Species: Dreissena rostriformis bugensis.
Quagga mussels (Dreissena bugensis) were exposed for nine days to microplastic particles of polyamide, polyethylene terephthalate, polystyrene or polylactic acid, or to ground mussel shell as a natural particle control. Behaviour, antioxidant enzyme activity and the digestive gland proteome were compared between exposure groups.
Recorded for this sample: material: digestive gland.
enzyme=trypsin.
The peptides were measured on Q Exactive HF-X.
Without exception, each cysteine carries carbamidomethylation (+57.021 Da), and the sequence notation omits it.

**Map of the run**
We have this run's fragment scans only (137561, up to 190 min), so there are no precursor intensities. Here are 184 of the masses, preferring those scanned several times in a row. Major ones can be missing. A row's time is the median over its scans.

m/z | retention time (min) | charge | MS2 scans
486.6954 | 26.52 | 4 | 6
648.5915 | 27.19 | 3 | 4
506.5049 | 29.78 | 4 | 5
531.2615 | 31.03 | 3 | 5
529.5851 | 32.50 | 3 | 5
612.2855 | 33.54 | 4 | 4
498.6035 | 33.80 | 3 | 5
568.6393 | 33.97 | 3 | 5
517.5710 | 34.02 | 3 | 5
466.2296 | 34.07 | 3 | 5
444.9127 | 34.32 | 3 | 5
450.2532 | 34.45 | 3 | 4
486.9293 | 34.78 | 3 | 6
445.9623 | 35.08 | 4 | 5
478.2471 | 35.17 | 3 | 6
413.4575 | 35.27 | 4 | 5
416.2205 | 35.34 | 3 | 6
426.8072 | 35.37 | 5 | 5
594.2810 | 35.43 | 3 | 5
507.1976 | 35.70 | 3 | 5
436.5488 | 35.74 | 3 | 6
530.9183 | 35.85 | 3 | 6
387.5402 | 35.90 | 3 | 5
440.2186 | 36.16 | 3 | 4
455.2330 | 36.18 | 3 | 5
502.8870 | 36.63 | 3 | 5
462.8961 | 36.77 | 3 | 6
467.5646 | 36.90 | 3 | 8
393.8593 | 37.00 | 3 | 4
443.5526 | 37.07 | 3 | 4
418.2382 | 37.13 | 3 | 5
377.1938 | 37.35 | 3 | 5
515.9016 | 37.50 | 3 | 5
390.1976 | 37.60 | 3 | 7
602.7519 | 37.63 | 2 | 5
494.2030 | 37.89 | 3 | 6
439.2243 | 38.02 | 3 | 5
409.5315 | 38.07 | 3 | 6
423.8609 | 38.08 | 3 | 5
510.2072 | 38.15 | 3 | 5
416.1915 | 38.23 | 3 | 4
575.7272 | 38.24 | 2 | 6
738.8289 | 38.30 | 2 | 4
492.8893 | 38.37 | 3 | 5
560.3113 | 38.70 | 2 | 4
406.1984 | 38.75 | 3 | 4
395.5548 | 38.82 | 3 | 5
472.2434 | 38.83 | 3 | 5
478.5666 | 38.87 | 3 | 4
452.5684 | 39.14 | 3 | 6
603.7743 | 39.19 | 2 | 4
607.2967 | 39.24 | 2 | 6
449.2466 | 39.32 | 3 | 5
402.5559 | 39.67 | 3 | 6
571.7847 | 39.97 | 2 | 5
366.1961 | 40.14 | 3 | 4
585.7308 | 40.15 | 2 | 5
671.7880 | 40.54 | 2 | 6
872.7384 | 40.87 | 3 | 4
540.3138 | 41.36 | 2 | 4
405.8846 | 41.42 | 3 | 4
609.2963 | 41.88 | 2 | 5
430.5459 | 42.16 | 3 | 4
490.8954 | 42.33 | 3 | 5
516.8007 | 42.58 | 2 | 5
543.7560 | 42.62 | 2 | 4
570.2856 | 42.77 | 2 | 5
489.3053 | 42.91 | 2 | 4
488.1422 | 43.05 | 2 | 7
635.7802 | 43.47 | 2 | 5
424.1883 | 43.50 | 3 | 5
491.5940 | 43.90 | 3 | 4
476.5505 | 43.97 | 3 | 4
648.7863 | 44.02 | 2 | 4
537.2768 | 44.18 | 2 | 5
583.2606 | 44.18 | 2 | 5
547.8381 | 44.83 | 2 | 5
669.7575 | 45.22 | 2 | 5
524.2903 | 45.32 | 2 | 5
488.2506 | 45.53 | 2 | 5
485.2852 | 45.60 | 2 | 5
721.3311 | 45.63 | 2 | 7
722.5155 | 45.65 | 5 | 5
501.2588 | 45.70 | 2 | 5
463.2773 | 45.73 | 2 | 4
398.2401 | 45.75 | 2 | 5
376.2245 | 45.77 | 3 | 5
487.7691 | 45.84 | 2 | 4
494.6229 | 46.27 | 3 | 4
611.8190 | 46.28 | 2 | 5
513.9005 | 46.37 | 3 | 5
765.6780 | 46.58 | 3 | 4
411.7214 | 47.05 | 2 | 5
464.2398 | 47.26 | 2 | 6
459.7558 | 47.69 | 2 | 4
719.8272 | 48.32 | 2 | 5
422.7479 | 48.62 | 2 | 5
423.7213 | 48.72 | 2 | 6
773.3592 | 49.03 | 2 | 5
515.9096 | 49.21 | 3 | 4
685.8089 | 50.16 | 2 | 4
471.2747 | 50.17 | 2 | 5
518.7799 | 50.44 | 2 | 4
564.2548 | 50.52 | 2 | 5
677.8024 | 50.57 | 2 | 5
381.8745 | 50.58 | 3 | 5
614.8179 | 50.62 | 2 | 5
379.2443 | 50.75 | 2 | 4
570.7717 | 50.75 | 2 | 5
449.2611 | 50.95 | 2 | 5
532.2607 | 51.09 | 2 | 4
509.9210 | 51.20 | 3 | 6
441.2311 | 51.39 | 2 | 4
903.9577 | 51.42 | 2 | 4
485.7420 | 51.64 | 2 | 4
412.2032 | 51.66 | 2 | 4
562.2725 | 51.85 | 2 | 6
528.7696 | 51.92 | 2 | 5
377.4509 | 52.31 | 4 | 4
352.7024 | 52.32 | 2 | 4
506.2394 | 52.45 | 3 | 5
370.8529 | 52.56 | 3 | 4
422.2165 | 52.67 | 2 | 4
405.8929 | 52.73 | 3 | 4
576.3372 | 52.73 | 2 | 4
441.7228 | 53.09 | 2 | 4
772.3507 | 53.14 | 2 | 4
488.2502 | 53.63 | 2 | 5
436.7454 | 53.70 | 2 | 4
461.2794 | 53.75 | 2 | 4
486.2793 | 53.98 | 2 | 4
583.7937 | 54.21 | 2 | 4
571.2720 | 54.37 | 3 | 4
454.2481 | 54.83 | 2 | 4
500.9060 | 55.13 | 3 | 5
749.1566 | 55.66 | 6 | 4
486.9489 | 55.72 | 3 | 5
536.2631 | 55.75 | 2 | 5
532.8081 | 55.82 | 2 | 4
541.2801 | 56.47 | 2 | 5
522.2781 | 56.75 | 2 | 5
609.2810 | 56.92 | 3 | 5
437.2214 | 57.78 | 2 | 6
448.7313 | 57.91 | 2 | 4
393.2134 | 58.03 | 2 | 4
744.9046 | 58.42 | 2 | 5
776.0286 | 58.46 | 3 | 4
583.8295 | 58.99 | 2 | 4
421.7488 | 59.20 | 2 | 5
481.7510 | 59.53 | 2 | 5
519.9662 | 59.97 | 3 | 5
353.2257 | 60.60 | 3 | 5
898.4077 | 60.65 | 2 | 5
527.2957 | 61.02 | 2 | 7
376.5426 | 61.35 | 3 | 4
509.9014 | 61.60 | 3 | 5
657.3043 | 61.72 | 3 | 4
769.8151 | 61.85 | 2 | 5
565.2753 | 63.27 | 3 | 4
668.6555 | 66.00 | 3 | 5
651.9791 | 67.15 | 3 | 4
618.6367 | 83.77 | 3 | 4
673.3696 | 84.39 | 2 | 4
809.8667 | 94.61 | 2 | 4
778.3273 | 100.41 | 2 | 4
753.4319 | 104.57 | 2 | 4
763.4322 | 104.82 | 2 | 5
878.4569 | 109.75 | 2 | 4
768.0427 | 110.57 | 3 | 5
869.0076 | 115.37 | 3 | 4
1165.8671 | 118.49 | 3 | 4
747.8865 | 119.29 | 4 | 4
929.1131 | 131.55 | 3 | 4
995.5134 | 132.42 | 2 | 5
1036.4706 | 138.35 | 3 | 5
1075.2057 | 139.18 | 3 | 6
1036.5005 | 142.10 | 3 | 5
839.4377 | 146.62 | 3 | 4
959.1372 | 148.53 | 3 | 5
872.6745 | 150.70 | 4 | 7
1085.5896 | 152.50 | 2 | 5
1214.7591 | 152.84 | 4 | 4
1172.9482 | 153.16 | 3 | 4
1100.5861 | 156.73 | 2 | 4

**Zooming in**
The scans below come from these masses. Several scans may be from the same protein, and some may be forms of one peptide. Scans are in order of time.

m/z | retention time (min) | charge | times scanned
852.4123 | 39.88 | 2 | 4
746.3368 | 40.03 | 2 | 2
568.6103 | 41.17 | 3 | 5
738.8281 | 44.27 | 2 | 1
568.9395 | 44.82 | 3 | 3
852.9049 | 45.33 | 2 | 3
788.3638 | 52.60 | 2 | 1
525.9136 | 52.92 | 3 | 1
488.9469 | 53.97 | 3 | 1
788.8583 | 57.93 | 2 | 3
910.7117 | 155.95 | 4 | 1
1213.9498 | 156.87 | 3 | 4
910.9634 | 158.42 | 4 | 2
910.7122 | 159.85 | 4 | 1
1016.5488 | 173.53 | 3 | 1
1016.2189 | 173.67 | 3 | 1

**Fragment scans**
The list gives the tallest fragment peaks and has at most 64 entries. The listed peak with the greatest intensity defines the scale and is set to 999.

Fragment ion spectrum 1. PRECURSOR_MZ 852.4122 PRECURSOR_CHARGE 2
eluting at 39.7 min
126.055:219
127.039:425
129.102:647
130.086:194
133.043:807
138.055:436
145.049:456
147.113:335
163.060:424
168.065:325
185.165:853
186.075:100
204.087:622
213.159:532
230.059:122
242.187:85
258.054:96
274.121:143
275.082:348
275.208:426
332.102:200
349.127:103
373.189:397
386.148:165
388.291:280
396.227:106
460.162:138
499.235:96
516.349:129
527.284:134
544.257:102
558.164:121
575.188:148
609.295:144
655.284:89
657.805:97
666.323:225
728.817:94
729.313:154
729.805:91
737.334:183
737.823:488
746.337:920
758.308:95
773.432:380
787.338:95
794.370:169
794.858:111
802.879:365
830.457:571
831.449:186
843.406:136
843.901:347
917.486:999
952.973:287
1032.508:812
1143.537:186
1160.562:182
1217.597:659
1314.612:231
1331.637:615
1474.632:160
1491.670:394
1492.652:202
Peak assignments: y1-H2O = 129.102 | y1-NH3 = 130.086 | immonium C(cam) = 133.043 | y1 = 147.113 | a2 = 185.165 | b2 = 213.159 | int LK = 242.187 | int LC = 274.121 | int CN = 275.082 | y2 = 275.208 | int CNG = 332.102 | b3 = 373.189 | int PCQ = 386.148 | y3 = 388.291 | int CNGQ = 460.162 | int PCQL = 499.235 | y4 = 516.349 | b5 = 544.257 | y11^2 = 609.295 | b6-NH3 = 655.284 | y12-NH3^2 = 657.805 | y12^2 = 666.323 | y13-H2O^2 = 737.334 | y13-NH3^2 = 737.823 | y13^2 = 746.337 | y6 = 773.432 | b7 = 787.338 | y14-NH3^2 = 794.370 | y14^2 = 802.879 | y7 = 830.457 | precursor-H2O^2 = 843.406 | precursor-NH3^2 = 843.901 | y8 = 917.486 | y9 = 1032.508 | y10-NH3 = 1143.537 | y10 = 1160.562 | y11 = 1217.597 | y12-NH3 = 1314.612 | y12 = 1331.637 | y13-NH3 = 1474.632 | y13 = 1491.670
Best hit: VLCNGQDSGPCQLKK (prob. 99%)

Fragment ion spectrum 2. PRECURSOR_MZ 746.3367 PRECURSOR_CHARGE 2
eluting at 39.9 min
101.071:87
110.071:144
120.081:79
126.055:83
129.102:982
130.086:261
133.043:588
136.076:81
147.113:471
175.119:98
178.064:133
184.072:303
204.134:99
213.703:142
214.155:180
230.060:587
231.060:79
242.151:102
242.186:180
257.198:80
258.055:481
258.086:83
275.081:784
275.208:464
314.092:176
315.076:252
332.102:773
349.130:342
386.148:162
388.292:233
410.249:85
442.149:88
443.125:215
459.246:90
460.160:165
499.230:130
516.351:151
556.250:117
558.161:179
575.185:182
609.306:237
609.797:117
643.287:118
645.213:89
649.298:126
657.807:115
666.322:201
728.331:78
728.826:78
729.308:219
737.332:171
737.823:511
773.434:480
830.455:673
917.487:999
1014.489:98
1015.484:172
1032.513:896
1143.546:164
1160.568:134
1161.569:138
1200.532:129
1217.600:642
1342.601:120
Compared with scan 1, this peptide measures about 212.15 Da lighter. Recurring here: scan 1's y6, y7, y8, y9, y10, y11, y11^2 and y12^2. Moved by the same mass: scan 1's b5 to 332.102 (b3 here), b7 to 575.185 (b5 here).
Peak assignments: immonium Q = 101.071 | y1-H2O = 129.102 | y1-NH3 = 130.086 | a1 = 133.043 | y1 = 147.113 | int QL-CO = 214.155 | int QL = 242.151 | int LK = 242.186 | y2-H2O = 257.198 | b2-NH3 = 258.055 | b2 = 275.081 | y2 = 275.208 | b3-H2O = 314.092 | b3-NH3 = 315.076 | b3 = 332.102 | int PCQ = 386.148 | y3 = 388.292 | b4-H2O = 442.149 | y8^2 = 459.246 | b4 = 460.160 | int PCQL = 499.230 | y4 = 516.351 | b5-NH3 = 558.161 | b5 = 575.185 | y11^2 = 609.306 | y12-NH3^2 = 657.807 | y12^2 = 666.322 | precursor-H2O^2 = 737.332 | precursor-NH3^2 = 737.823 | y6 = 773.434 | y7 = 830.455 | y8 = 917.487 | y9-NH3 = 1015.484 | y9 = 1032.513 | y10-NH3 = 1143.546 | y10 = 1160.568 | y10 13C = 1161.569 | y11 = 1217.600
Best hit: CNGQDSGPCQLKK (prob. 99%)

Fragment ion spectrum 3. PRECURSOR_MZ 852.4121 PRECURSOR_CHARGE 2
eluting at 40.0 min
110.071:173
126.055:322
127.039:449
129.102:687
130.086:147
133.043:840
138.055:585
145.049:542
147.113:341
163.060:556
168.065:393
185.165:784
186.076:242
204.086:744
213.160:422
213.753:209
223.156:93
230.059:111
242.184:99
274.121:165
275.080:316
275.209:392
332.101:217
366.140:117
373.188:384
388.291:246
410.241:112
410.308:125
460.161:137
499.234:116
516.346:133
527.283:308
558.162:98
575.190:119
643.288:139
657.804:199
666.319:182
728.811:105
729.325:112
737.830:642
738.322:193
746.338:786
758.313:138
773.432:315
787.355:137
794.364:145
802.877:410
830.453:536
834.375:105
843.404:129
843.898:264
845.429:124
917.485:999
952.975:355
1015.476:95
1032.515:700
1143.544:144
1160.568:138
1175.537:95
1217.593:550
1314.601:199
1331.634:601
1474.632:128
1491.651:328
Same precursor as scan 1 and at about the same time. Recurring here: scan 1's y9, y10, y11, y12, y12^2, y13, y13^2 and y14^2.
Peak assignments: y1-H2O = 129.102 | y1-NH3 = 130.086 | immonium C(cam) = 133.043 | y1 = 147.113 | a2 = 185.165 | b2 = 213.160 | int LK = 242.184 | int LC = 274.121 | int CN = 275.080 | y2 = 275.209 | int CNG = 332.101 | b3 = 373.188 | y3 = 388.291 | int CNGQ = 460.161 | int PCQL = 499.234 | y4 = 516.346 | y12-NH3^2 = 657.804 | y12^2 = 666.319 | y13-NH3^2 = 737.830 | y13^2 = 746.338 | y6 = 773.432 | y14-NH3^2 = 794.364 | y14^2 = 802.877 | y7 = 830.453 | precursor-H2O^2 = 843.404 | precursor-NH3^2 = 843.898 | y8 = 917.485 | y9-NH3 = 1015.476 | y9 = 1032.515 | y10-NH3 = 1143.544 | y10 = 1160.568 | y11 = 1217.593 | y12-NH3 = 1314.601 | y12 = 1331.634 | y13-NH3 = 1474.632 | y13 = 1491.651
Best hit: VLCNGQDSGPCQLKK (prob. 99%)

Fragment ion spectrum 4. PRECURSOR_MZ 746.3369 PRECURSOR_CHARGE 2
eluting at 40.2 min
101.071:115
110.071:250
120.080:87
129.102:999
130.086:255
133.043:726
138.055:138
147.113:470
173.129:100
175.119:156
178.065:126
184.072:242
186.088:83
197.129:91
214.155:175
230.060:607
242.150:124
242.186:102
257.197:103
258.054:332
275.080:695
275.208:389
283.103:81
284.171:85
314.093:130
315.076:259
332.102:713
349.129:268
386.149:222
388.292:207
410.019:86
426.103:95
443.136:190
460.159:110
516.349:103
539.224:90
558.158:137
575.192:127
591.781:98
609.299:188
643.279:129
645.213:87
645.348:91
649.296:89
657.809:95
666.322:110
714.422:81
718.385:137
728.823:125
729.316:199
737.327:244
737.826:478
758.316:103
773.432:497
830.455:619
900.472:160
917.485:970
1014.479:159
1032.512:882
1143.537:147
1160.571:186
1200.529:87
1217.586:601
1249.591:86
Same precursor as scan 2 and at about the same time. Shared peaks include scan 2's y6, y7, y8, y9, y10, y11, y11^2 and y12^2.
Peak assignments: immonium Q = 101.071 | y1-H2O = 129.102 | y1-NH3 = 130.086 | a1 = 133.043 | y1 = 147.113 | int GQ = 186.088 | int QL-CO = 214.155 | int QL = 242.150 | int LK = 242.186 | y2-H2O = 257.197 | b2-NH3 = 258.054 | b2 = 275.080 | y2 = 275.208 | b3-H2O = 314.093 | b3-NH3 = 315.076 | b3 = 332.102 | int PCQ = 386.149 | y3 = 388.292 | b4-NH3 = 443.136 | b4 = 460.159 | y4 = 516.349 | b5-NH3 = 558.158 | b5 = 575.192 | y11^2 = 609.299 | y12-NH3^2 = 657.809 | y12^2 = 666.322 | precursor-H2O^2 = 737.327 | precursor-NH3^2 = 737.826 | y6 = 773.432 | y7 = 830.455 | y8 = 917.485 | y9 = 1032.512 | y10-NH3 = 1143.537 | y10 = 1160.571 | y11 = 1217.586
Best hit: CNGQDSGPCQLKK (prob. 99%)

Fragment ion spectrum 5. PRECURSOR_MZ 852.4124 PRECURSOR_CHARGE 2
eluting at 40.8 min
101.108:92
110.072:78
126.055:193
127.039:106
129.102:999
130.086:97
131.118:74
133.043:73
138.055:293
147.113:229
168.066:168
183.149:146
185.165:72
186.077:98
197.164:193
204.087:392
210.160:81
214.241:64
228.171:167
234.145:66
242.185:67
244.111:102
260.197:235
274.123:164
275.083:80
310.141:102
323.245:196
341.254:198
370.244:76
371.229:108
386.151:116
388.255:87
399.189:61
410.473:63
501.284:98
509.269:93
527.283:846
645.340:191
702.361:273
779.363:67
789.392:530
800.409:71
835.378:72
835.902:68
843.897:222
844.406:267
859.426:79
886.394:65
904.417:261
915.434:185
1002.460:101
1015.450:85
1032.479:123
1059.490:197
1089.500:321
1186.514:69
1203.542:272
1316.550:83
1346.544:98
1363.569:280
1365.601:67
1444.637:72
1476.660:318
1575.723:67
Peak assignments: a1 = 101.108 | y1-H2O = 129.102 | y1-NH3 = 130.086 | immonium C(cam) = 133.043 | y1 = 147.113 | b2-H2O = 210.160 | b2 = 228.171 | y2-H2O = 242.185 | y2 = 260.197 | int LC = 274.123 | int CN = 275.083 | b3-H2O = 323.245 | b3 = 341.254 | y3-H2O = 370.244 | y3-NH3 = 371.229 | int PCQ = 386.151 | y3 = 388.255 | b4 = 501.284 | y5 = 645.340 | y6 = 702.361 | b14^2 = 779.363 | y7 = 789.392 | b7 = 800.409 | precursor-NH3^2 = 843.897 | precursor-NH3^2 13C = 844.406 | y8 = 904.417 | b8 = 915.434 | b9 = 1002.460 | y9-NH3 = 1015.450 | y9 = 1032.479 | b10 = 1059.490 | y10 = 1089.500 | y11-NH3 = 1186.514 | y11 = 1203.542 | y12-NH3 = 1346.544 | y12 = 1363.569 | b13 = 1444.637 | y13 = 1476.660 | y14 = 1575.723
Best hit: KVLCNGQDSGPCQLK (prob. 99%)

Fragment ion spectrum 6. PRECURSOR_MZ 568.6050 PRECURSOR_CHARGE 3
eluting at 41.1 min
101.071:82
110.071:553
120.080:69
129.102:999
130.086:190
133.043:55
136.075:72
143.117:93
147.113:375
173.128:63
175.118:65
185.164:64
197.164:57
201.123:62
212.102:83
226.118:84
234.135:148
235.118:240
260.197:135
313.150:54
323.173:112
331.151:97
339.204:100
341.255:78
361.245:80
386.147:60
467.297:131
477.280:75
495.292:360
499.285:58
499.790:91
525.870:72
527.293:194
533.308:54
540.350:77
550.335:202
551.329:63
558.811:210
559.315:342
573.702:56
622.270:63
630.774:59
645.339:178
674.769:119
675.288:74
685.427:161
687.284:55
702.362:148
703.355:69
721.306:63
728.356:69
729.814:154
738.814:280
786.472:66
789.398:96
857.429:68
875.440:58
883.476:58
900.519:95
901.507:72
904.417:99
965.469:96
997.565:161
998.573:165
Same neutral mass as scan 5, at another charge and at about the same time. Recurring here: that scan's b3, y1, y2, y5, y6, y7 and y8.
Peak assignments: immonium Q = 101.071 | y1-H2O = 129.102 | y1-NH3 = 130.086 | immonium C(cam) = 133.043 | y1 = 147.113 | y2 = 260.197 | y5^2 = 323.173 | b3 = 341.255 | y5 = 645.339 | y6 = 702.362 | y7 = 789.398 | y8 = 904.417
Best hit: KVLCNGQDSGPCQLK (prob. 90%)

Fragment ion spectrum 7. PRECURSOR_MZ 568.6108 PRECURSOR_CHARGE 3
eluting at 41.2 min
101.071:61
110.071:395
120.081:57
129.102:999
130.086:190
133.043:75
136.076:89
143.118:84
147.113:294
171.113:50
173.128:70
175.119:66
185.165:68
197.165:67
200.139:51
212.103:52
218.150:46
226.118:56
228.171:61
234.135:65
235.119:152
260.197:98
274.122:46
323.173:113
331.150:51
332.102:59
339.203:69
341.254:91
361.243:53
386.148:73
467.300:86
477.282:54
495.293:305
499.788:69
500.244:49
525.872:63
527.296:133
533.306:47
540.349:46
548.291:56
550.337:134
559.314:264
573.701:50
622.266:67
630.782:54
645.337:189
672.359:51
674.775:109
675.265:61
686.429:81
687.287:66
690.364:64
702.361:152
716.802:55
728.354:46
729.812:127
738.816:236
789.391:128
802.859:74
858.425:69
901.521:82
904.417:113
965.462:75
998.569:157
Same neutral mass as scan 5, at another charge and at about the same time. Recurring here: scan 5's b2, b3, y1, y2, y5, y6, y7 and y8.
Peak assignments: immonium Q = 101.071 | y1-H2O = 129.102 | y1-NH3 = 130.086 | immonium C(cam) = 133.043 | y1 = 147.113 | b2 = 228.171 | y2 = 260.197 | y5^2 = 323.173 | int CNG = 332.102 | b3 = 341.254 | int PCQ = 386.148 | y4 = 548.291 | y5 = 645.337 | y6 = 702.361 | y7 = 789.391 | y8 = 904.417
Best hit: KVLCNGQDSGPCQLK (prob. 99%)

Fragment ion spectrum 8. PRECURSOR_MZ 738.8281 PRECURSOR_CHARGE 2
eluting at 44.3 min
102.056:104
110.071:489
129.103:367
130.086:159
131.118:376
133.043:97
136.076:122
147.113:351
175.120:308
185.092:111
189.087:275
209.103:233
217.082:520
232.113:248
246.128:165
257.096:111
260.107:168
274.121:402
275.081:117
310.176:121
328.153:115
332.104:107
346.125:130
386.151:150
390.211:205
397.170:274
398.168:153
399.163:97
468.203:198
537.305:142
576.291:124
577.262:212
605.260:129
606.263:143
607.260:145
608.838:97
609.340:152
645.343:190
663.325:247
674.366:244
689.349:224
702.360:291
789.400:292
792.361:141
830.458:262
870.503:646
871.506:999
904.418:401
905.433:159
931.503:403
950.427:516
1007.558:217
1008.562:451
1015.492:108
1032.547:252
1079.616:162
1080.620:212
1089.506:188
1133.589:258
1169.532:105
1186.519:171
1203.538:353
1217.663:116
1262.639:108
Compared with scan 6, the neutral mass is about 227.15 Da lighter. Shared peaks include scan 6's y1, y5, y6, y7 and y8.
Peak assignments: y1-H2O = 129.103 | y1-NH3 = 130.086 | immonium C(cam) = 133.043 | y1 = 147.113 | a2 = 246.128 | b2 = 274.121 | y5 = 645.343 | y6 = 702.360 | y7 = 789.400 | y8 = 904.418 | y10 = 1089.506 | y11-NH3 = 1186.519 | y11 = 1203.538
Best hit: LCNGQDSGPCQLK (prob. 99%)

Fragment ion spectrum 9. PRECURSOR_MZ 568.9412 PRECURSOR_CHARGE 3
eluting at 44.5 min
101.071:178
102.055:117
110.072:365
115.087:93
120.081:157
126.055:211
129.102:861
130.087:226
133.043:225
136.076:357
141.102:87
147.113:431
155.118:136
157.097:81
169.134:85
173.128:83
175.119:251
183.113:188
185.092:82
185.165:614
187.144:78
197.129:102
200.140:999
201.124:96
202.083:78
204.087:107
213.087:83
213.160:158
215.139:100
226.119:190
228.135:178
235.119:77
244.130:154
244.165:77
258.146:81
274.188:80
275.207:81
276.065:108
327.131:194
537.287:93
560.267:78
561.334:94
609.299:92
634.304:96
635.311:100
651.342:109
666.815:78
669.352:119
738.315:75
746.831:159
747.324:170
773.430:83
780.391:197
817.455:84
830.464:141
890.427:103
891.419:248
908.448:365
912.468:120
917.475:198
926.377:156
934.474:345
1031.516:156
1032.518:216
Against scan 1, this peptide measures about 0.99 Da heavier. The peaks in common include that scan's b2, y1, y2, y6, y7, y8, y9 and y11^2. Moved by the same mass, divided by the ion's charge: scan 1's y12^2 to 666.815, y13^2 to 746.831.
Peak assignments: immonium Q = 101.071 | y1-H2O = 129.102 | y1-NH3 = 130.087 | immonium C(cam) = 133.043 | y1 = 147.113 | a2 = 185.165 | b2 = 213.160 | y2 = 275.207 | y11^2 = 609.299 | y12^2 = 666.815 | y13-NH3^2 = 738.315 | y13^2 = 746.831 | y6 = 773.430 | y7 = 830.464 | y8 = 917.475 | y9 = 1032.518
Best hit: VLCN[Deamidated]GQDSGPCQLKK (prob. 98%)

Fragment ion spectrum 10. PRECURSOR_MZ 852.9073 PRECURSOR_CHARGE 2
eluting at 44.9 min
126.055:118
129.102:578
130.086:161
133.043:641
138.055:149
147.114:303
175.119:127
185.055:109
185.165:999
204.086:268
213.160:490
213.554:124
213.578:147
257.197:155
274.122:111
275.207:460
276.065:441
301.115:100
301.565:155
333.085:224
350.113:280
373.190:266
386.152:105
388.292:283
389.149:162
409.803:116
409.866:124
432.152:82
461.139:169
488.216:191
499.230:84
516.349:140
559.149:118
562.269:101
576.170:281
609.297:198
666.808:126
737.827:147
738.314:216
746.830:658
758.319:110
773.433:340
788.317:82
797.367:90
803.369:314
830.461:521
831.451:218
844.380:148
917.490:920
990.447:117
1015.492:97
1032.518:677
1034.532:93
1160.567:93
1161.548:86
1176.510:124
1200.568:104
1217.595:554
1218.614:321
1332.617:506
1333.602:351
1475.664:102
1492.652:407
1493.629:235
The same neutral mass as scan 9, in a different charge state and at about the same time. Shared peaks include that scan's y2, y6, y7, y8, y9, y11^2, y12^2 and y13^2.
Peak assignments: y1-H2O = 129.102 | y1-NH3 = 130.086 | immonium C(cam) = 133.043 | y1 = 147.114 | a2 = 185.165 | b2 = 213.160 | y2-H2O = 257.197 | int LC = 274.122 | y2 = 275.207 | int CN[Deamidated] = 276.065 | int N[Deamidated]GQ = 301.115 | int CN[Deamidated]G = 333.085 | b3 = 373.190 | int PCQ = 386.152 | y3 = 388.292 | int LCN[Deamidated] = 389.149 | b4 = 488.216 | int PCQL = 499.230 | y4 = 516.349 | y11^2 = 609.297 | y12^2 = 666.808 | y13-H2O^2 = 737.827 | y13-NH3^2 = 738.314 | y13^2 = 746.830 | y6 = 773.433 | b7 = 788.317 | y14^2 = 803.369 | y7 = 830.461 | precursor-NH3^2 = 844.380 | y8 = 917.490 | y9-NH3 = 1015.492 | y9 = 1032.518 | y10 = 1160.567 | y11-NH3 = 1200.568 | y11 = 1217.595 | y12 = 1332.617 | y13 = 1492.652
Best hit: VLCN[Deamidated]GQDSGPCQLKK (prob. 99%)

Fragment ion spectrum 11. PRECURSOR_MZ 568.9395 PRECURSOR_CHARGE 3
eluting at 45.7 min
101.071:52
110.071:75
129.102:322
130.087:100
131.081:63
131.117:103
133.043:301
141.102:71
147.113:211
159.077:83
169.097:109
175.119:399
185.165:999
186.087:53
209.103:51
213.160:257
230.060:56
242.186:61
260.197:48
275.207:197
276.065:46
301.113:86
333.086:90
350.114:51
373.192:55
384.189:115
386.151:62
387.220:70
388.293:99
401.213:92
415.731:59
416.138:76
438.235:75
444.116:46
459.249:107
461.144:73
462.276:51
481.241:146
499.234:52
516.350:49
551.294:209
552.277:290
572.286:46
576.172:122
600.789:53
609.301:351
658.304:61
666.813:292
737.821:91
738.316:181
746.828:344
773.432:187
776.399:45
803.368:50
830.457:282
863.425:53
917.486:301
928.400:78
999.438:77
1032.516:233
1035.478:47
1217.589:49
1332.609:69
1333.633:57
Same neutral mass as scan 10, at another charge. Shared peaks include scan 10's y8, y9, y11, y11^2, y12, y12^2, y13^2 and y14^2.
Peak assignments: immonium Q = 101.071 | y1-H2O = 129.102 | y1-NH3 = 130.087 | immonium C(cam) = 133.043 | y1 = 147.113 | a2 = 185.165 | int GQ = 186.087 | b2 = 213.160 | int LK = 242.186 | y2 = 275.207 | int CN[Deamidated] = 276.065 | int N[Deamidated]GQ = 301.113 | int CN[Deamidated]G = 333.086 | b3 = 373.192 | int PCQ = 386.151 | y6^2 = 387.220 | y3 = 388.293 | y7^2 = 415.731 | int N[Deamidated]GQD = 416.138 | y8^2 = 459.249 | int CN[Deamidated]GQ = 461.144 | int PCQL = 499.234 | y4 = 516.350 | y10-NH3^2 = 572.286 | y11-NH3^2 = 600.789 | y11^2 = 609.301 | y12-NH3^2 = 658.304 | y12^2 = 666.813 | y13-H2O^2 = 737.821 | y13-NH3^2 = 738.316 | y13^2 = 746.828 | y6 = 773.432 | y14^2 = 803.368 | y7 = 830.457 | y8 = 917.486 | y9 = 1032.516 | y11 = 1217.589 | y12 = 1332.609
Best hit: VLCN[Deamidated]GQDSGPCQLKK (prob. 99%)

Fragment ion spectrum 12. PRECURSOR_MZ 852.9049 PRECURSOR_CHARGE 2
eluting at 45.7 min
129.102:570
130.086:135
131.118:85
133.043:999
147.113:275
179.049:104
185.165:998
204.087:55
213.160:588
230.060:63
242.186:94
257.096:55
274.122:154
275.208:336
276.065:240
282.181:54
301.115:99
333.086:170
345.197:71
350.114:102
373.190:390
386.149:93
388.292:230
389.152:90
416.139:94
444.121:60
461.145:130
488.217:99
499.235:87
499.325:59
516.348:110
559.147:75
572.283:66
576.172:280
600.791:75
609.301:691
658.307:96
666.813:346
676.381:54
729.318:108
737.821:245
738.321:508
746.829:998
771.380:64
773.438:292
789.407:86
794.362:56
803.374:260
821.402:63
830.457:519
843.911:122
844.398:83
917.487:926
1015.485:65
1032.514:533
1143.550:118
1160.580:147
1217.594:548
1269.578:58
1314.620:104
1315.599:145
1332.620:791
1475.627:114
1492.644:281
The same neutral mass as scan 11, at another charge and at about the same time. Recurring here: that scan's y8, y9, y11, y11^2, y12, y12^2, y13^2 and y14^2.
Peak assignments: y1-H2O = 129.102 | y1-NH3 = 130.086 | immonium C(cam) = 133.043 | y1 = 147.113 | a2 = 185.165 | b2 = 213.160 | int LK = 242.186 | int LC = 274.122 | y2 = 275.208 | int CN[Deamidated] = 276.065 | int N[Deamidated]GQ = 301.115 | int CN[Deamidated]G = 333.086 | a3 = 345.197 | b3 = 373.190 | int PCQ = 386.149 | y3 = 388.292 | int LCN[Deamidated] = 389.152 | int N[Deamidated]GQD = 416.139 | int CN[Deamidated]GQ = 461.145 | b4 = 488.217 | int PCQL = 499.235 | y4-NH3 = 499.325 | y4 = 516.348 | y10-NH3^2 = 572.283 | y11-NH3^2 = 600.791 | y11^2 = 609.301 | y12-NH3^2 = 658.307 | y12^2 = 666.813 | y5 = 676.381 | y13-H2O^2 = 737.821 | y13-NH3^2 = 738.321 | y13^2 = 746.829 | y6 = 773.438 | y14-H2O^2 = 794.362 | y14^2 = 803.374 | y7 = 830.457 | precursor-NH3^2 = 844.398 | y8 = 917.487 | y9-NH3 = 1015.485 | y9 = 1032.514 | y10-NH3 = 1143.550 | y10 = 1160.580 | y11 = 1217.594 | y12-H2O = 1314.620 | y12-NH3 = 1315.599 | y12 = 1332.620 | y13-NH3 = 1475.627 | y13 = 1492.644
Best hit: VLCN[Deamidated]GQDSGPCQLKK (prob. 99%)

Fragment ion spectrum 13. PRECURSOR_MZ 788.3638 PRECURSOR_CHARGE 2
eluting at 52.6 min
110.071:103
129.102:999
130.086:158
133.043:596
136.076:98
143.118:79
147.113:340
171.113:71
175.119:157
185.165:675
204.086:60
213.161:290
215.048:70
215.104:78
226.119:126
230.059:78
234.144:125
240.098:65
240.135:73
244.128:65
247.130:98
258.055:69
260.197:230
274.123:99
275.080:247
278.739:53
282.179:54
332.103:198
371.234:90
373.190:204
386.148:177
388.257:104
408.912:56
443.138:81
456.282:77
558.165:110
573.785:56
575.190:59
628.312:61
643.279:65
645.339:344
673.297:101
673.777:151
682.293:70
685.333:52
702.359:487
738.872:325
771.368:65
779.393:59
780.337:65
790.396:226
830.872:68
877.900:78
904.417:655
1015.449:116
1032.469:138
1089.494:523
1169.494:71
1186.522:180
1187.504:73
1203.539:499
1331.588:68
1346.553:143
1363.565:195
Against scan 8, the neutral mass is about 99.07 Da heavier. Recurring here: that scan's y1, y5, y6, y8, y10 and y11. Moved by the same mass: that scan's b2 to 373.190 (b3 here).
Peak assignments: y1-H2O = 129.102 | y1-NH3 = 130.086 | immonium C(cam) = 133.043 | y1 = 147.113 | a2 = 185.165 | b2 = 213.161 | y2 = 260.197 | int LC = 274.123 | int CN = 275.080 | int CNG = 332.103 | y3-NH3 = 371.234 | b3 = 373.190 | int PCQ = 386.148 | y3 = 388.257 | y5-NH3 = 628.312 | y5 = 645.339 | y12-NH3^2 = 673.777 | y12^2 = 682.293 | y6-NH3 = 685.333 | y6 = 702.359 | y8 = 904.417 | y9-NH3 = 1015.449 | y9 = 1032.469 | y10 = 1089.494 | y11-NH3 = 1186.522 | y11 = 1203.539 | y12-NH3 = 1346.553 | y12 = 1363.565
Best hit: VLCNGQDSGPCQLK (prob. 99%)

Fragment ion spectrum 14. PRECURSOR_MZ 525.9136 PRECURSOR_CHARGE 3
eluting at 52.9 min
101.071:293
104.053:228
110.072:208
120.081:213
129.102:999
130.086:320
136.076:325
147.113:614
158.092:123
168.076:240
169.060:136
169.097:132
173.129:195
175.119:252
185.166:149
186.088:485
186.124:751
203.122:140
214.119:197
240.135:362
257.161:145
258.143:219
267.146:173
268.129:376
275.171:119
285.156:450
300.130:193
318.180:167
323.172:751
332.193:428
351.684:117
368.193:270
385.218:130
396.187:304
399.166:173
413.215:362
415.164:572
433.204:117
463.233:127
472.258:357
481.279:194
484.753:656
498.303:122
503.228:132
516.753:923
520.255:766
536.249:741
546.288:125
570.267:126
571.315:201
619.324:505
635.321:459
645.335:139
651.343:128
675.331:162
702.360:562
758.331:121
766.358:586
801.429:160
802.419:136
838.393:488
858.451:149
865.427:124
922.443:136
Same neutral mass as scan 13, at another charge and at about the same time. Shared peaks include scan 13's y1, y5 and y6.
Peak assignments: immonium Q = 101.071 | y1-H2O = 129.102 | y1-NH3 = 130.086 | y1 = 147.113 | a2 = 185.166 | int NGQ = 300.130 | y5^2 = 323.172 | y6^2 = 351.684 | y10-H2O^2 = 536.249 | y5 = 645.335 | y6 = 702.360
Best hit: VLCNGQDSGPCQLK (prob. 80%) or VLCNGQDSGPCLQK (prob. 10%)
The order of two neighbouring residues is in doubt.

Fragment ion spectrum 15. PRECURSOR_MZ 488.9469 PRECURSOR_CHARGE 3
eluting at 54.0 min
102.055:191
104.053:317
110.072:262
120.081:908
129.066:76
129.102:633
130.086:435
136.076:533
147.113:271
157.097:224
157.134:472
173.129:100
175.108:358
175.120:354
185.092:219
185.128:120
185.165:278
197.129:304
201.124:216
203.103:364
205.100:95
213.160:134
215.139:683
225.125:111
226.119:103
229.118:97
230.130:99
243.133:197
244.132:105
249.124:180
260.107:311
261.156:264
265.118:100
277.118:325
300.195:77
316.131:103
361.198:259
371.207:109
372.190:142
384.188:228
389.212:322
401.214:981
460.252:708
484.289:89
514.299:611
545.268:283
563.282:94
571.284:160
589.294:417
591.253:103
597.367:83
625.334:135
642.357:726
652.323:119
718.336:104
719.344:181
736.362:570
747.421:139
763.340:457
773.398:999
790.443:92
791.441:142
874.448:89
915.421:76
Peak assignments: none made
Best hit: no peptide assigned
A peptide near this m/z would explain some peaks: ELFEAGANK, 2+, precursor 489.75. Ions: y1 = 147.113 | b2 = 243.133 | y2 = 261.156 | y4 = 389.212 | y5 = 460.252 | y6 = 589.294 | b7 = 718.336 | y7 = 736.362

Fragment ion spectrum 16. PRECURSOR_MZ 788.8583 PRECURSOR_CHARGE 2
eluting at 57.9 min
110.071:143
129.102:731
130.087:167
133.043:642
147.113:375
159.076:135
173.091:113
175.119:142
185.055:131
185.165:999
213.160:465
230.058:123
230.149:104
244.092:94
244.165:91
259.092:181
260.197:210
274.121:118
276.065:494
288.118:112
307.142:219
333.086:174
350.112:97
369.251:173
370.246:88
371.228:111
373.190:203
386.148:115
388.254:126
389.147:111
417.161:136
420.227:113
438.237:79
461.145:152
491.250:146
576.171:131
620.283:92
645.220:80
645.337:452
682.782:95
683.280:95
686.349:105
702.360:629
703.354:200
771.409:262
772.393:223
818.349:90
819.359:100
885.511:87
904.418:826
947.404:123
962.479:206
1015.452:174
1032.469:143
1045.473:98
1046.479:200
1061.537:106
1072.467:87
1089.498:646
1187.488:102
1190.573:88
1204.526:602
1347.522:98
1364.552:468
Compared with scan 13, this peptide measures about 0.99 Da heavier. Recurring here: scan 13's y1, y2, y3, y5, y6, y8, y9 and y10. Shifted by that mass, divided by the ion's charge: that scan's y11 to 1204.526, y12 to 1364.552, y12^2 to 682.782.
Peak assignments: y1-H2O = 129.102 | y1-NH3 = 130.087 | immonium C(cam) = 133.043 | y1 = 147.113 | a2 = 185.165 | b2 = 213.160 | int QD = 244.092 | y2 = 260.197 | int LC = 274.121 | int CN[Deamidated] = 276.065 | int CN[Deamidated]G = 333.086 | y3-H2O = 370.246 | y3-NH3 = 371.228 | b3 = 373.190 | int PCQ = 386.148 | y3 = 388.254 | int LCN[Deamidated] = 389.147 | int CN[Deamidated]GQ = 461.145 | y5 = 645.337 | y12^2 = 682.782 | y12^2 13C = 683.280 | y6 = 702.360 | y8 = 904.418 | y9-NH3 = 1015.452 | y9 = 1032.469 | y10-NH3 = 1072.467 | y10 = 1089.498 | y11-NH3 = 1187.488 | y11 = 1204.526 | y12-NH3 = 1347.522 | y12 = 1364.552
Best hit: VLCN[Deamidated]GQDSGPCQLK (prob. 99%)

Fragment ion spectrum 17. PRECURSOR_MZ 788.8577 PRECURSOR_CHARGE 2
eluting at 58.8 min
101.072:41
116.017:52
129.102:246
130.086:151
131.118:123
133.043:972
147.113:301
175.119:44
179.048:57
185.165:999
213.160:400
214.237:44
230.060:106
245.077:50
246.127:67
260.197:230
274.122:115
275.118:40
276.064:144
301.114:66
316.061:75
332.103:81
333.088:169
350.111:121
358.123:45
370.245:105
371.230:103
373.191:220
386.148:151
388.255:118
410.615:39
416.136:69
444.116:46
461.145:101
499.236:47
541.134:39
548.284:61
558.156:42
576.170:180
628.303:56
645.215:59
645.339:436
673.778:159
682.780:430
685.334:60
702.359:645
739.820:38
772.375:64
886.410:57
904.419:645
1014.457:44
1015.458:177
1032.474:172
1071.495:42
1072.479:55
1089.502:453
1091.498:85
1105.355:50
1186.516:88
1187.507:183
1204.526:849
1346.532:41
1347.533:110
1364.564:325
Same precursor as scan 16. Recurring here: scan 16's y5, y6, y8, y9, y10, y11, y12 and y12^2.
Peak assignments: immonium Q = 101.072 | y1-H2O = 129.102 | y1-NH3 = 130.086 | immonium C(cam) = 133.043 | y1 = 147.113 | a2 = 185.165 | b2 = 213.160 | int LC-CO = 246.127 | y2 = 260.197 | int LC = 274.122 | int CN[Deamidated] = 276.064 | int N[Deamidated]GQ = 301.114 | int CN[Deamidated]G = 333.088 | y3-H2O = 370.245 | y3-NH3 = 371.230 | b3 = 373.191 | int PCQ = 386.148 | y3 = 388.255 | int CN[Deamidated]GQ = 461.145 | int PCQL = 499.236 | y4 = 548.284 | y5 = 645.339 | y12-H2O^2 = 673.778 | y12^2 = 682.780 | y6-NH3 = 685.334 | y6 = 702.359 | y7-NH3 = 772.375 | y8-H2O = 886.410 | y8 = 904.419 | y9-H2O = 1014.457 | y9-NH3 = 1015.458 | y9 = 1032.474 | y10-H2O = 1071.495 | y10-NH3 = 1072.479 | y10 = 1089.502 | y11-H2O = 1186.516 | y11-NH3 = 1187.507 | y11 = 1204.526 | y12-H2O = 1346.532 | y12-NH3 = 1347.533 | y12 = 1364.564
Best hit: VLCN[Deamidated]GQDSGPCQLK (prob. 99%)

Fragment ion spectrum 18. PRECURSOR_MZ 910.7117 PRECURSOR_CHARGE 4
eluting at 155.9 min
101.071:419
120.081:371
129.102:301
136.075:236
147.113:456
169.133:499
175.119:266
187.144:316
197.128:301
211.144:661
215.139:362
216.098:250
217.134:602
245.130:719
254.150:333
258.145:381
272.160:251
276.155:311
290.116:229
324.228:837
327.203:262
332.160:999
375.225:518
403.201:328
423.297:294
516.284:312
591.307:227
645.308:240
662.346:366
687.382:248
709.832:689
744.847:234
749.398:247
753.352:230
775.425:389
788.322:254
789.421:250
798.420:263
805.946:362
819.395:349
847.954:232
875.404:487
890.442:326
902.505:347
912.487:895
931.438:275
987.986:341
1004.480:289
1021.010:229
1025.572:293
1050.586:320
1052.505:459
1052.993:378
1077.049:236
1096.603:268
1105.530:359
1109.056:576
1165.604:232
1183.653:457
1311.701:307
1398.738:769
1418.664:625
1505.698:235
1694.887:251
Peak assignments: immonium Q = 101.071 | immonium F = 120.081 | y1-H2O = 129.102 | y1 = 147.113 | int GVP = 254.150 | y2-H2O = 258.145 | y2 = 276.155 | int PFS = 332.160 | y3 = 375.225 | b6 = 645.308 | y13^2 = 709.832 | y14-NH3^2 = 744.847 | y14^2 = 753.352 | b16-H2O^2 = 789.421 | b16^2 = 798.420 | y7 = 819.395 | b17^2 = 847.954 | y16^2 = 875.404 | y8 = 890.442 | y9 = 1004.480 | y10 = 1105.530 | y13 = 1418.664 | y14 = 1505.698 | b17 = 1694.887
Best hit: TSQSQLTSVVHGILSGVPVPFSPTDTNACNGIVEK (prob. 90%)

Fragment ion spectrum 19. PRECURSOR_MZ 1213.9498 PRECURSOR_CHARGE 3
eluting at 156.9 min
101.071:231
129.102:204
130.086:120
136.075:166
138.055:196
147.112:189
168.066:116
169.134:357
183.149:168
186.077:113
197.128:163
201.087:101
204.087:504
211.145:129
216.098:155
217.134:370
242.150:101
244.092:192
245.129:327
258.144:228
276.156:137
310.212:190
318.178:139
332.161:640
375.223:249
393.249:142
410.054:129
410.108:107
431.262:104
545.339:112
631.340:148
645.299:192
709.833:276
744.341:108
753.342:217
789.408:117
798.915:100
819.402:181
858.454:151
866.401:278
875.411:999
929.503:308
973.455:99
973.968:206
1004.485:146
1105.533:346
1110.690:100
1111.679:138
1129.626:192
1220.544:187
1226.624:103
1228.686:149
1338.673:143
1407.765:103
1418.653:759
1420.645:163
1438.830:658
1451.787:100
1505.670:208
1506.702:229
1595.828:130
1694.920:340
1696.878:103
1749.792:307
The same neutral mass as scan 18, in a different charge state. Shared peaks include scan 18's y7, y9, y10, y13, y13^2, y14, y14^2 and y16^2.
Peak assignments: immonium Q = 101.071 | y1-H2O = 129.102 | y1-NH3 = 130.086 | y1 = 147.112 | int VP-CO = 169.134 | int VP = 197.128 | int SQ = 216.098 | int PF-CO = 217.134 | int QL = 242.150 | int PF = 245.129 | y2-H2O = 258.144 | y2 = 276.156 | int PFS = 332.161 | y3 = 375.223 | int VPVP = 393.249 | y5 = 545.339 | y13^2 = 709.833 | y14-H2O^2 = 744.341 | y14^2 = 753.342 | b16-H2O^2 = 789.408 | y7 = 819.402 | y16-H2O^2 = 866.401 | y16^2 = 875.411 | y18^2 = 973.455 | y9 = 1004.485 | y10 = 1105.533 | y11 = 1220.544 | y13 = 1418.653 | b14 = 1451.787 | y14 = 1505.670 | b16 = 1595.828 | b17 = 1694.920 | y16 = 1749.792
Best hit: TSQSQLTSVVHGILSGVPVPFSPTDTNACNGIVEK (prob. 90%)
Looks chimeric with: ENLSNDSYLQSQMDADQYVPIVTVANLDQIQK, 3+, precursor 1213.92. Ions: b2 = 244.092 | y5 = 631.340 | y8 = 929.503 | y10 = 1129.626 | y11 = 1228.686 | y13 = 1438.830

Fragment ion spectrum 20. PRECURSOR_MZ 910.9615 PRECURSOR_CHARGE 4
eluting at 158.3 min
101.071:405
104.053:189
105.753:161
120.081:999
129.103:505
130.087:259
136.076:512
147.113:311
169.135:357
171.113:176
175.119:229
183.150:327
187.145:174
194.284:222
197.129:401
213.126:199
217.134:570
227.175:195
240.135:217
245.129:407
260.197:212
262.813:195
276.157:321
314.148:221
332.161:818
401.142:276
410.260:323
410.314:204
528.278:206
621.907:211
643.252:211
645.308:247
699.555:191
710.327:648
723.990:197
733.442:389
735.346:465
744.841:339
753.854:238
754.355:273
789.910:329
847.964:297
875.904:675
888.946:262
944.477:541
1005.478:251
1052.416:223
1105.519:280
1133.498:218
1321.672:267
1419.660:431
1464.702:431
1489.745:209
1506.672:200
Peak assignments: immonium Q = 101.071 | immonium F = 120.081 | y1-H2O = 129.103 | y1-NH3 = 130.087 | y1 = 147.113 | y2 = 276.157 | int PFS-H2O = 314.148 | int PFS = 332.161 | b6 = 645.308 | y13^2 = 710.327 | y14-H2O^2 = 744.841 | y14^2 = 753.854 | y14^2 13C = 754.355 | b16-NH3^2 = 789.910 | b17^2 = 847.964 | y16^2 = 875.904 | y9 = 1005.478 | b13-NH3 = 1321.672 | y13 = 1419.660 | y29-H2O^2 = 1489.745 | y14 = 1506.672
Best hit: TSQSQLTSVVHGILSGVPVPFSPTDTNACN[Deamidated]GIVEK (prob. 50%) or TSQSQLTSVVHGILSGVPVPFSPTDTN[Deamidated]ACNGIVEK (prob. 10%) or another sequence or form (prob. 40%)
Localization is not certain.

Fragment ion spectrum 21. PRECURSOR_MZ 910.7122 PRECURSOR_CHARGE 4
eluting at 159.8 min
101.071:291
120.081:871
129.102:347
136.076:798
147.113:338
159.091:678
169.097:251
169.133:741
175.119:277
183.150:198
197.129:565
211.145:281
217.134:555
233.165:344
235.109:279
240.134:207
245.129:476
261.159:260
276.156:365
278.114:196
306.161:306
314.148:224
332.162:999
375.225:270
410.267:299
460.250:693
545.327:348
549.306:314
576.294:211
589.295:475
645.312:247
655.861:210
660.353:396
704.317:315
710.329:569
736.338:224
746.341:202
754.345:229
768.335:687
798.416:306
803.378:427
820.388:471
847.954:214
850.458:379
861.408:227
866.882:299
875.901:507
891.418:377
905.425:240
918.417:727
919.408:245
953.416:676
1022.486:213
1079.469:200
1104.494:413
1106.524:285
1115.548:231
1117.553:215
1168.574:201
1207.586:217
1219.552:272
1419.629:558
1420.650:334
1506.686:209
Same precursor as scan 18, but 4 min later. The peaks in common include that scan's b6, b16^2, b17^2, y1, y2 and y3.
Peak assignments: immonium Q = 101.071 | immonium F = 120.081 | y1-H2O = 129.102 | y1 = 147.113 | y2 = 276.156 | y3 = 375.225 | y5 = 545.327 | b11-NH3^2 = 576.294 | b6 = 645.312 | b16^2 = 798.416 | b17^2 = 847.954 | y16-NH3^2 = 866.882 | b11 = 1168.574 | b12-H2O = 1207.586
Best hit: TSQSQLTSVVHGILSGVPVPFSPTDTNACNGIVEK (prob. 60%) or another sequence or form (prob. 40%)

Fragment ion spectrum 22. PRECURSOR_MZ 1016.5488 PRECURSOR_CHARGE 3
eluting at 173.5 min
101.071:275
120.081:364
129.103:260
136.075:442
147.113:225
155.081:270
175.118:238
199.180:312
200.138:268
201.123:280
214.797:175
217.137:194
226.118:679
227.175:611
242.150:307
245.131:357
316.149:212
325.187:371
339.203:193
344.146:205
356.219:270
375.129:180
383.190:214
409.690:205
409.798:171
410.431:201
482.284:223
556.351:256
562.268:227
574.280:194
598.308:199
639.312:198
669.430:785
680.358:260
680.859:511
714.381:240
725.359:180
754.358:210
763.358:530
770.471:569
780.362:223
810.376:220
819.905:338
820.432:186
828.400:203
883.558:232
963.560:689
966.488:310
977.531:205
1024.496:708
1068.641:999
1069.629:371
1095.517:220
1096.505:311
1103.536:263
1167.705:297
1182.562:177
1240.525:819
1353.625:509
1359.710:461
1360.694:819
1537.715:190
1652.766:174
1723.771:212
Peak assignments: immonium Q = 101.071 | y1-H2O = 129.103 | y1 = 147.113 | int SLD = 316.149 | int PQL = 339.203 | int LDD = 344.146 | y6 = 669.430 | b7 = 725.359 | b14-H2O^2 = 754.358 | b14^2 = 763.358 | y7 = 770.471 | b15^2 = 819.905 | b8-H2O = 820.432 | y8 = 883.558 | b9 = 966.488 | y10 = 1068.641 | y11 = 1167.705 | b11 = 1182.562
Best hit: NTTLGHTLQESLDDLIQVGQITPQLALK with an M+1 precursor (prob. 75%) or NTTLGHTLQESLDDLIQ[Deamidated]VGQITPQLALK (prob. 15%)
Deamidation and a 13C precursor both add about 1 Da.

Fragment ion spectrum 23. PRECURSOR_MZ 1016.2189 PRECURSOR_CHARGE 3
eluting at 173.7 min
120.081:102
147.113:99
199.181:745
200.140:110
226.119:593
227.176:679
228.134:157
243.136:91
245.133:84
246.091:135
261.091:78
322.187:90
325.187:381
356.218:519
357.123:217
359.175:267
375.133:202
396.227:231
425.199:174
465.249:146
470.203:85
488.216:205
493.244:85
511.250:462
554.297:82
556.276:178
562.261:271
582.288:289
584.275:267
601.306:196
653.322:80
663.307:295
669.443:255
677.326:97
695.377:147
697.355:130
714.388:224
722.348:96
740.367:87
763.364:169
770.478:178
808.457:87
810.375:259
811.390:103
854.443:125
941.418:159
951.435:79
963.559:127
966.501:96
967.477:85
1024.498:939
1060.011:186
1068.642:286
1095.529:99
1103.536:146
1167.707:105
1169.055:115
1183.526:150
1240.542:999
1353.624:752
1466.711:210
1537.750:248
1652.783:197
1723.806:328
Peak assignments: y1 = 147.113 | b14^2 = 763.364 | y7 = 770.478 | b15-NH3^2 = 811.390 | b9 = 966.501 | y10 = 1068.642 | y11 = 1167.707
Best hit: NTTLGHTLQESLDDLIQVGQITPQLALK (prob. 90%)

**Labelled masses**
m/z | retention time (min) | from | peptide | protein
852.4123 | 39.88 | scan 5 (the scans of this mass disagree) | KVLCNGQDSGPCQLK | MD-2-related lipid-recognition domain-containing protein (A0A9D4QY75)
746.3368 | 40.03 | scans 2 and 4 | CNGQDSGPCQLKK | MD-2-related lipid-recognition domain-containing protein (A0A9D4QY75)
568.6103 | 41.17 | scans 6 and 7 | KVLCNGQDSGPCQLK | MD-2-related lipid-recognition domain-containing protein (A0A9D4QY75)
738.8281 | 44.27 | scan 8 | LCNGQDSGPCQLK | MD-2-related lipid-recognition domain-containing protein (A0A9D4QY75)
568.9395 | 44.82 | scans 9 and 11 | VLCN[Deamidated]GQDSGPCQLKK | MD-2-related lipid-recognition domain-containing protein (A0A9D4QY75)
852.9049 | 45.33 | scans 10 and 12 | VLCN[Deamidated]GQDSGPCQLKK | MD-2-related lipid-recognition domain-containing protein (A0A9D4QY75)
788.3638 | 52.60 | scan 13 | VLCNGQDSGPCQLK | MD-2-related lipid-recognition domain-containing protein (A0A9D4QY75)
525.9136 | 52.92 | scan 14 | VLCNGQDSGPCQLK (uncertain) | MD-2-related lipid-recognition domain-containing protein (A0A9D4QY75), if the peptide is right
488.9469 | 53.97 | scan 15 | unknown | -
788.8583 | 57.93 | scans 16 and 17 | VLCN[Deamidated]GQDSGPCQLK | MD-2-related lipid-recognition domain-containing protein (A0A9D4QY75)
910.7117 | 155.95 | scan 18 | TSQSQLTSVVHGILSGVPVPFSPTDTNACNGIVEK | MD-2-related lipid-recognition domain-containing protein (A0A9D4QY75)
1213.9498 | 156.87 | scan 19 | TSQSQLTSVVHGILSGVPVPFSPTDTNACNGIVEK | MD-2-related lipid-recognition domain-containing protein (A0A9D4QY75)
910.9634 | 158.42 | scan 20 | TSQSQLTSVVHGILSGVPVPFSPTDTNACN[Deamidated]GIVEK (only a guess) | MD-2-related lipid-recognition domain-containing protein (A0A9D4QY75), if the peptide is right
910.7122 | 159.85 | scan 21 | TSQSQLTSVVHGILSGVPVPFSPTDTNACNGIVEK (uncertain) | MD-2-related lipid-recognition domain-containing protein (A0A9D4QY75), if the peptide is right
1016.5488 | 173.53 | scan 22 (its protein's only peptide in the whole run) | NTTLGHTLQESLDDLIQVGQITPQLALK with an M+1 precursor (uncertain) | Transcription initiation factor IIA subunit 2 (A0A9D4MF94) (rests on one peptide)
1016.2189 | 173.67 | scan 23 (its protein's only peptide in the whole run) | NTTLGHTLQESLDDLIQVGQITPQLALK | Transcription initiation factor IIA subunit 2 (A0A9D4MF94) (rests on one peptide)

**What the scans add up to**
- Scans 1, 2, 3, 4, 5, 6, 7, 8, 9, 10, 11, 12, 13, 16, 17, 18 and 19: 6 peptides of MD-2-related lipid-recognition domain-containing protein (DPMN_088796, A0A9D4QY75, Dreissena polymorpha). These scans cover residues 35-50 and 64-98 of its 149 residues. Scans 14, 20 and 21 may belong here too.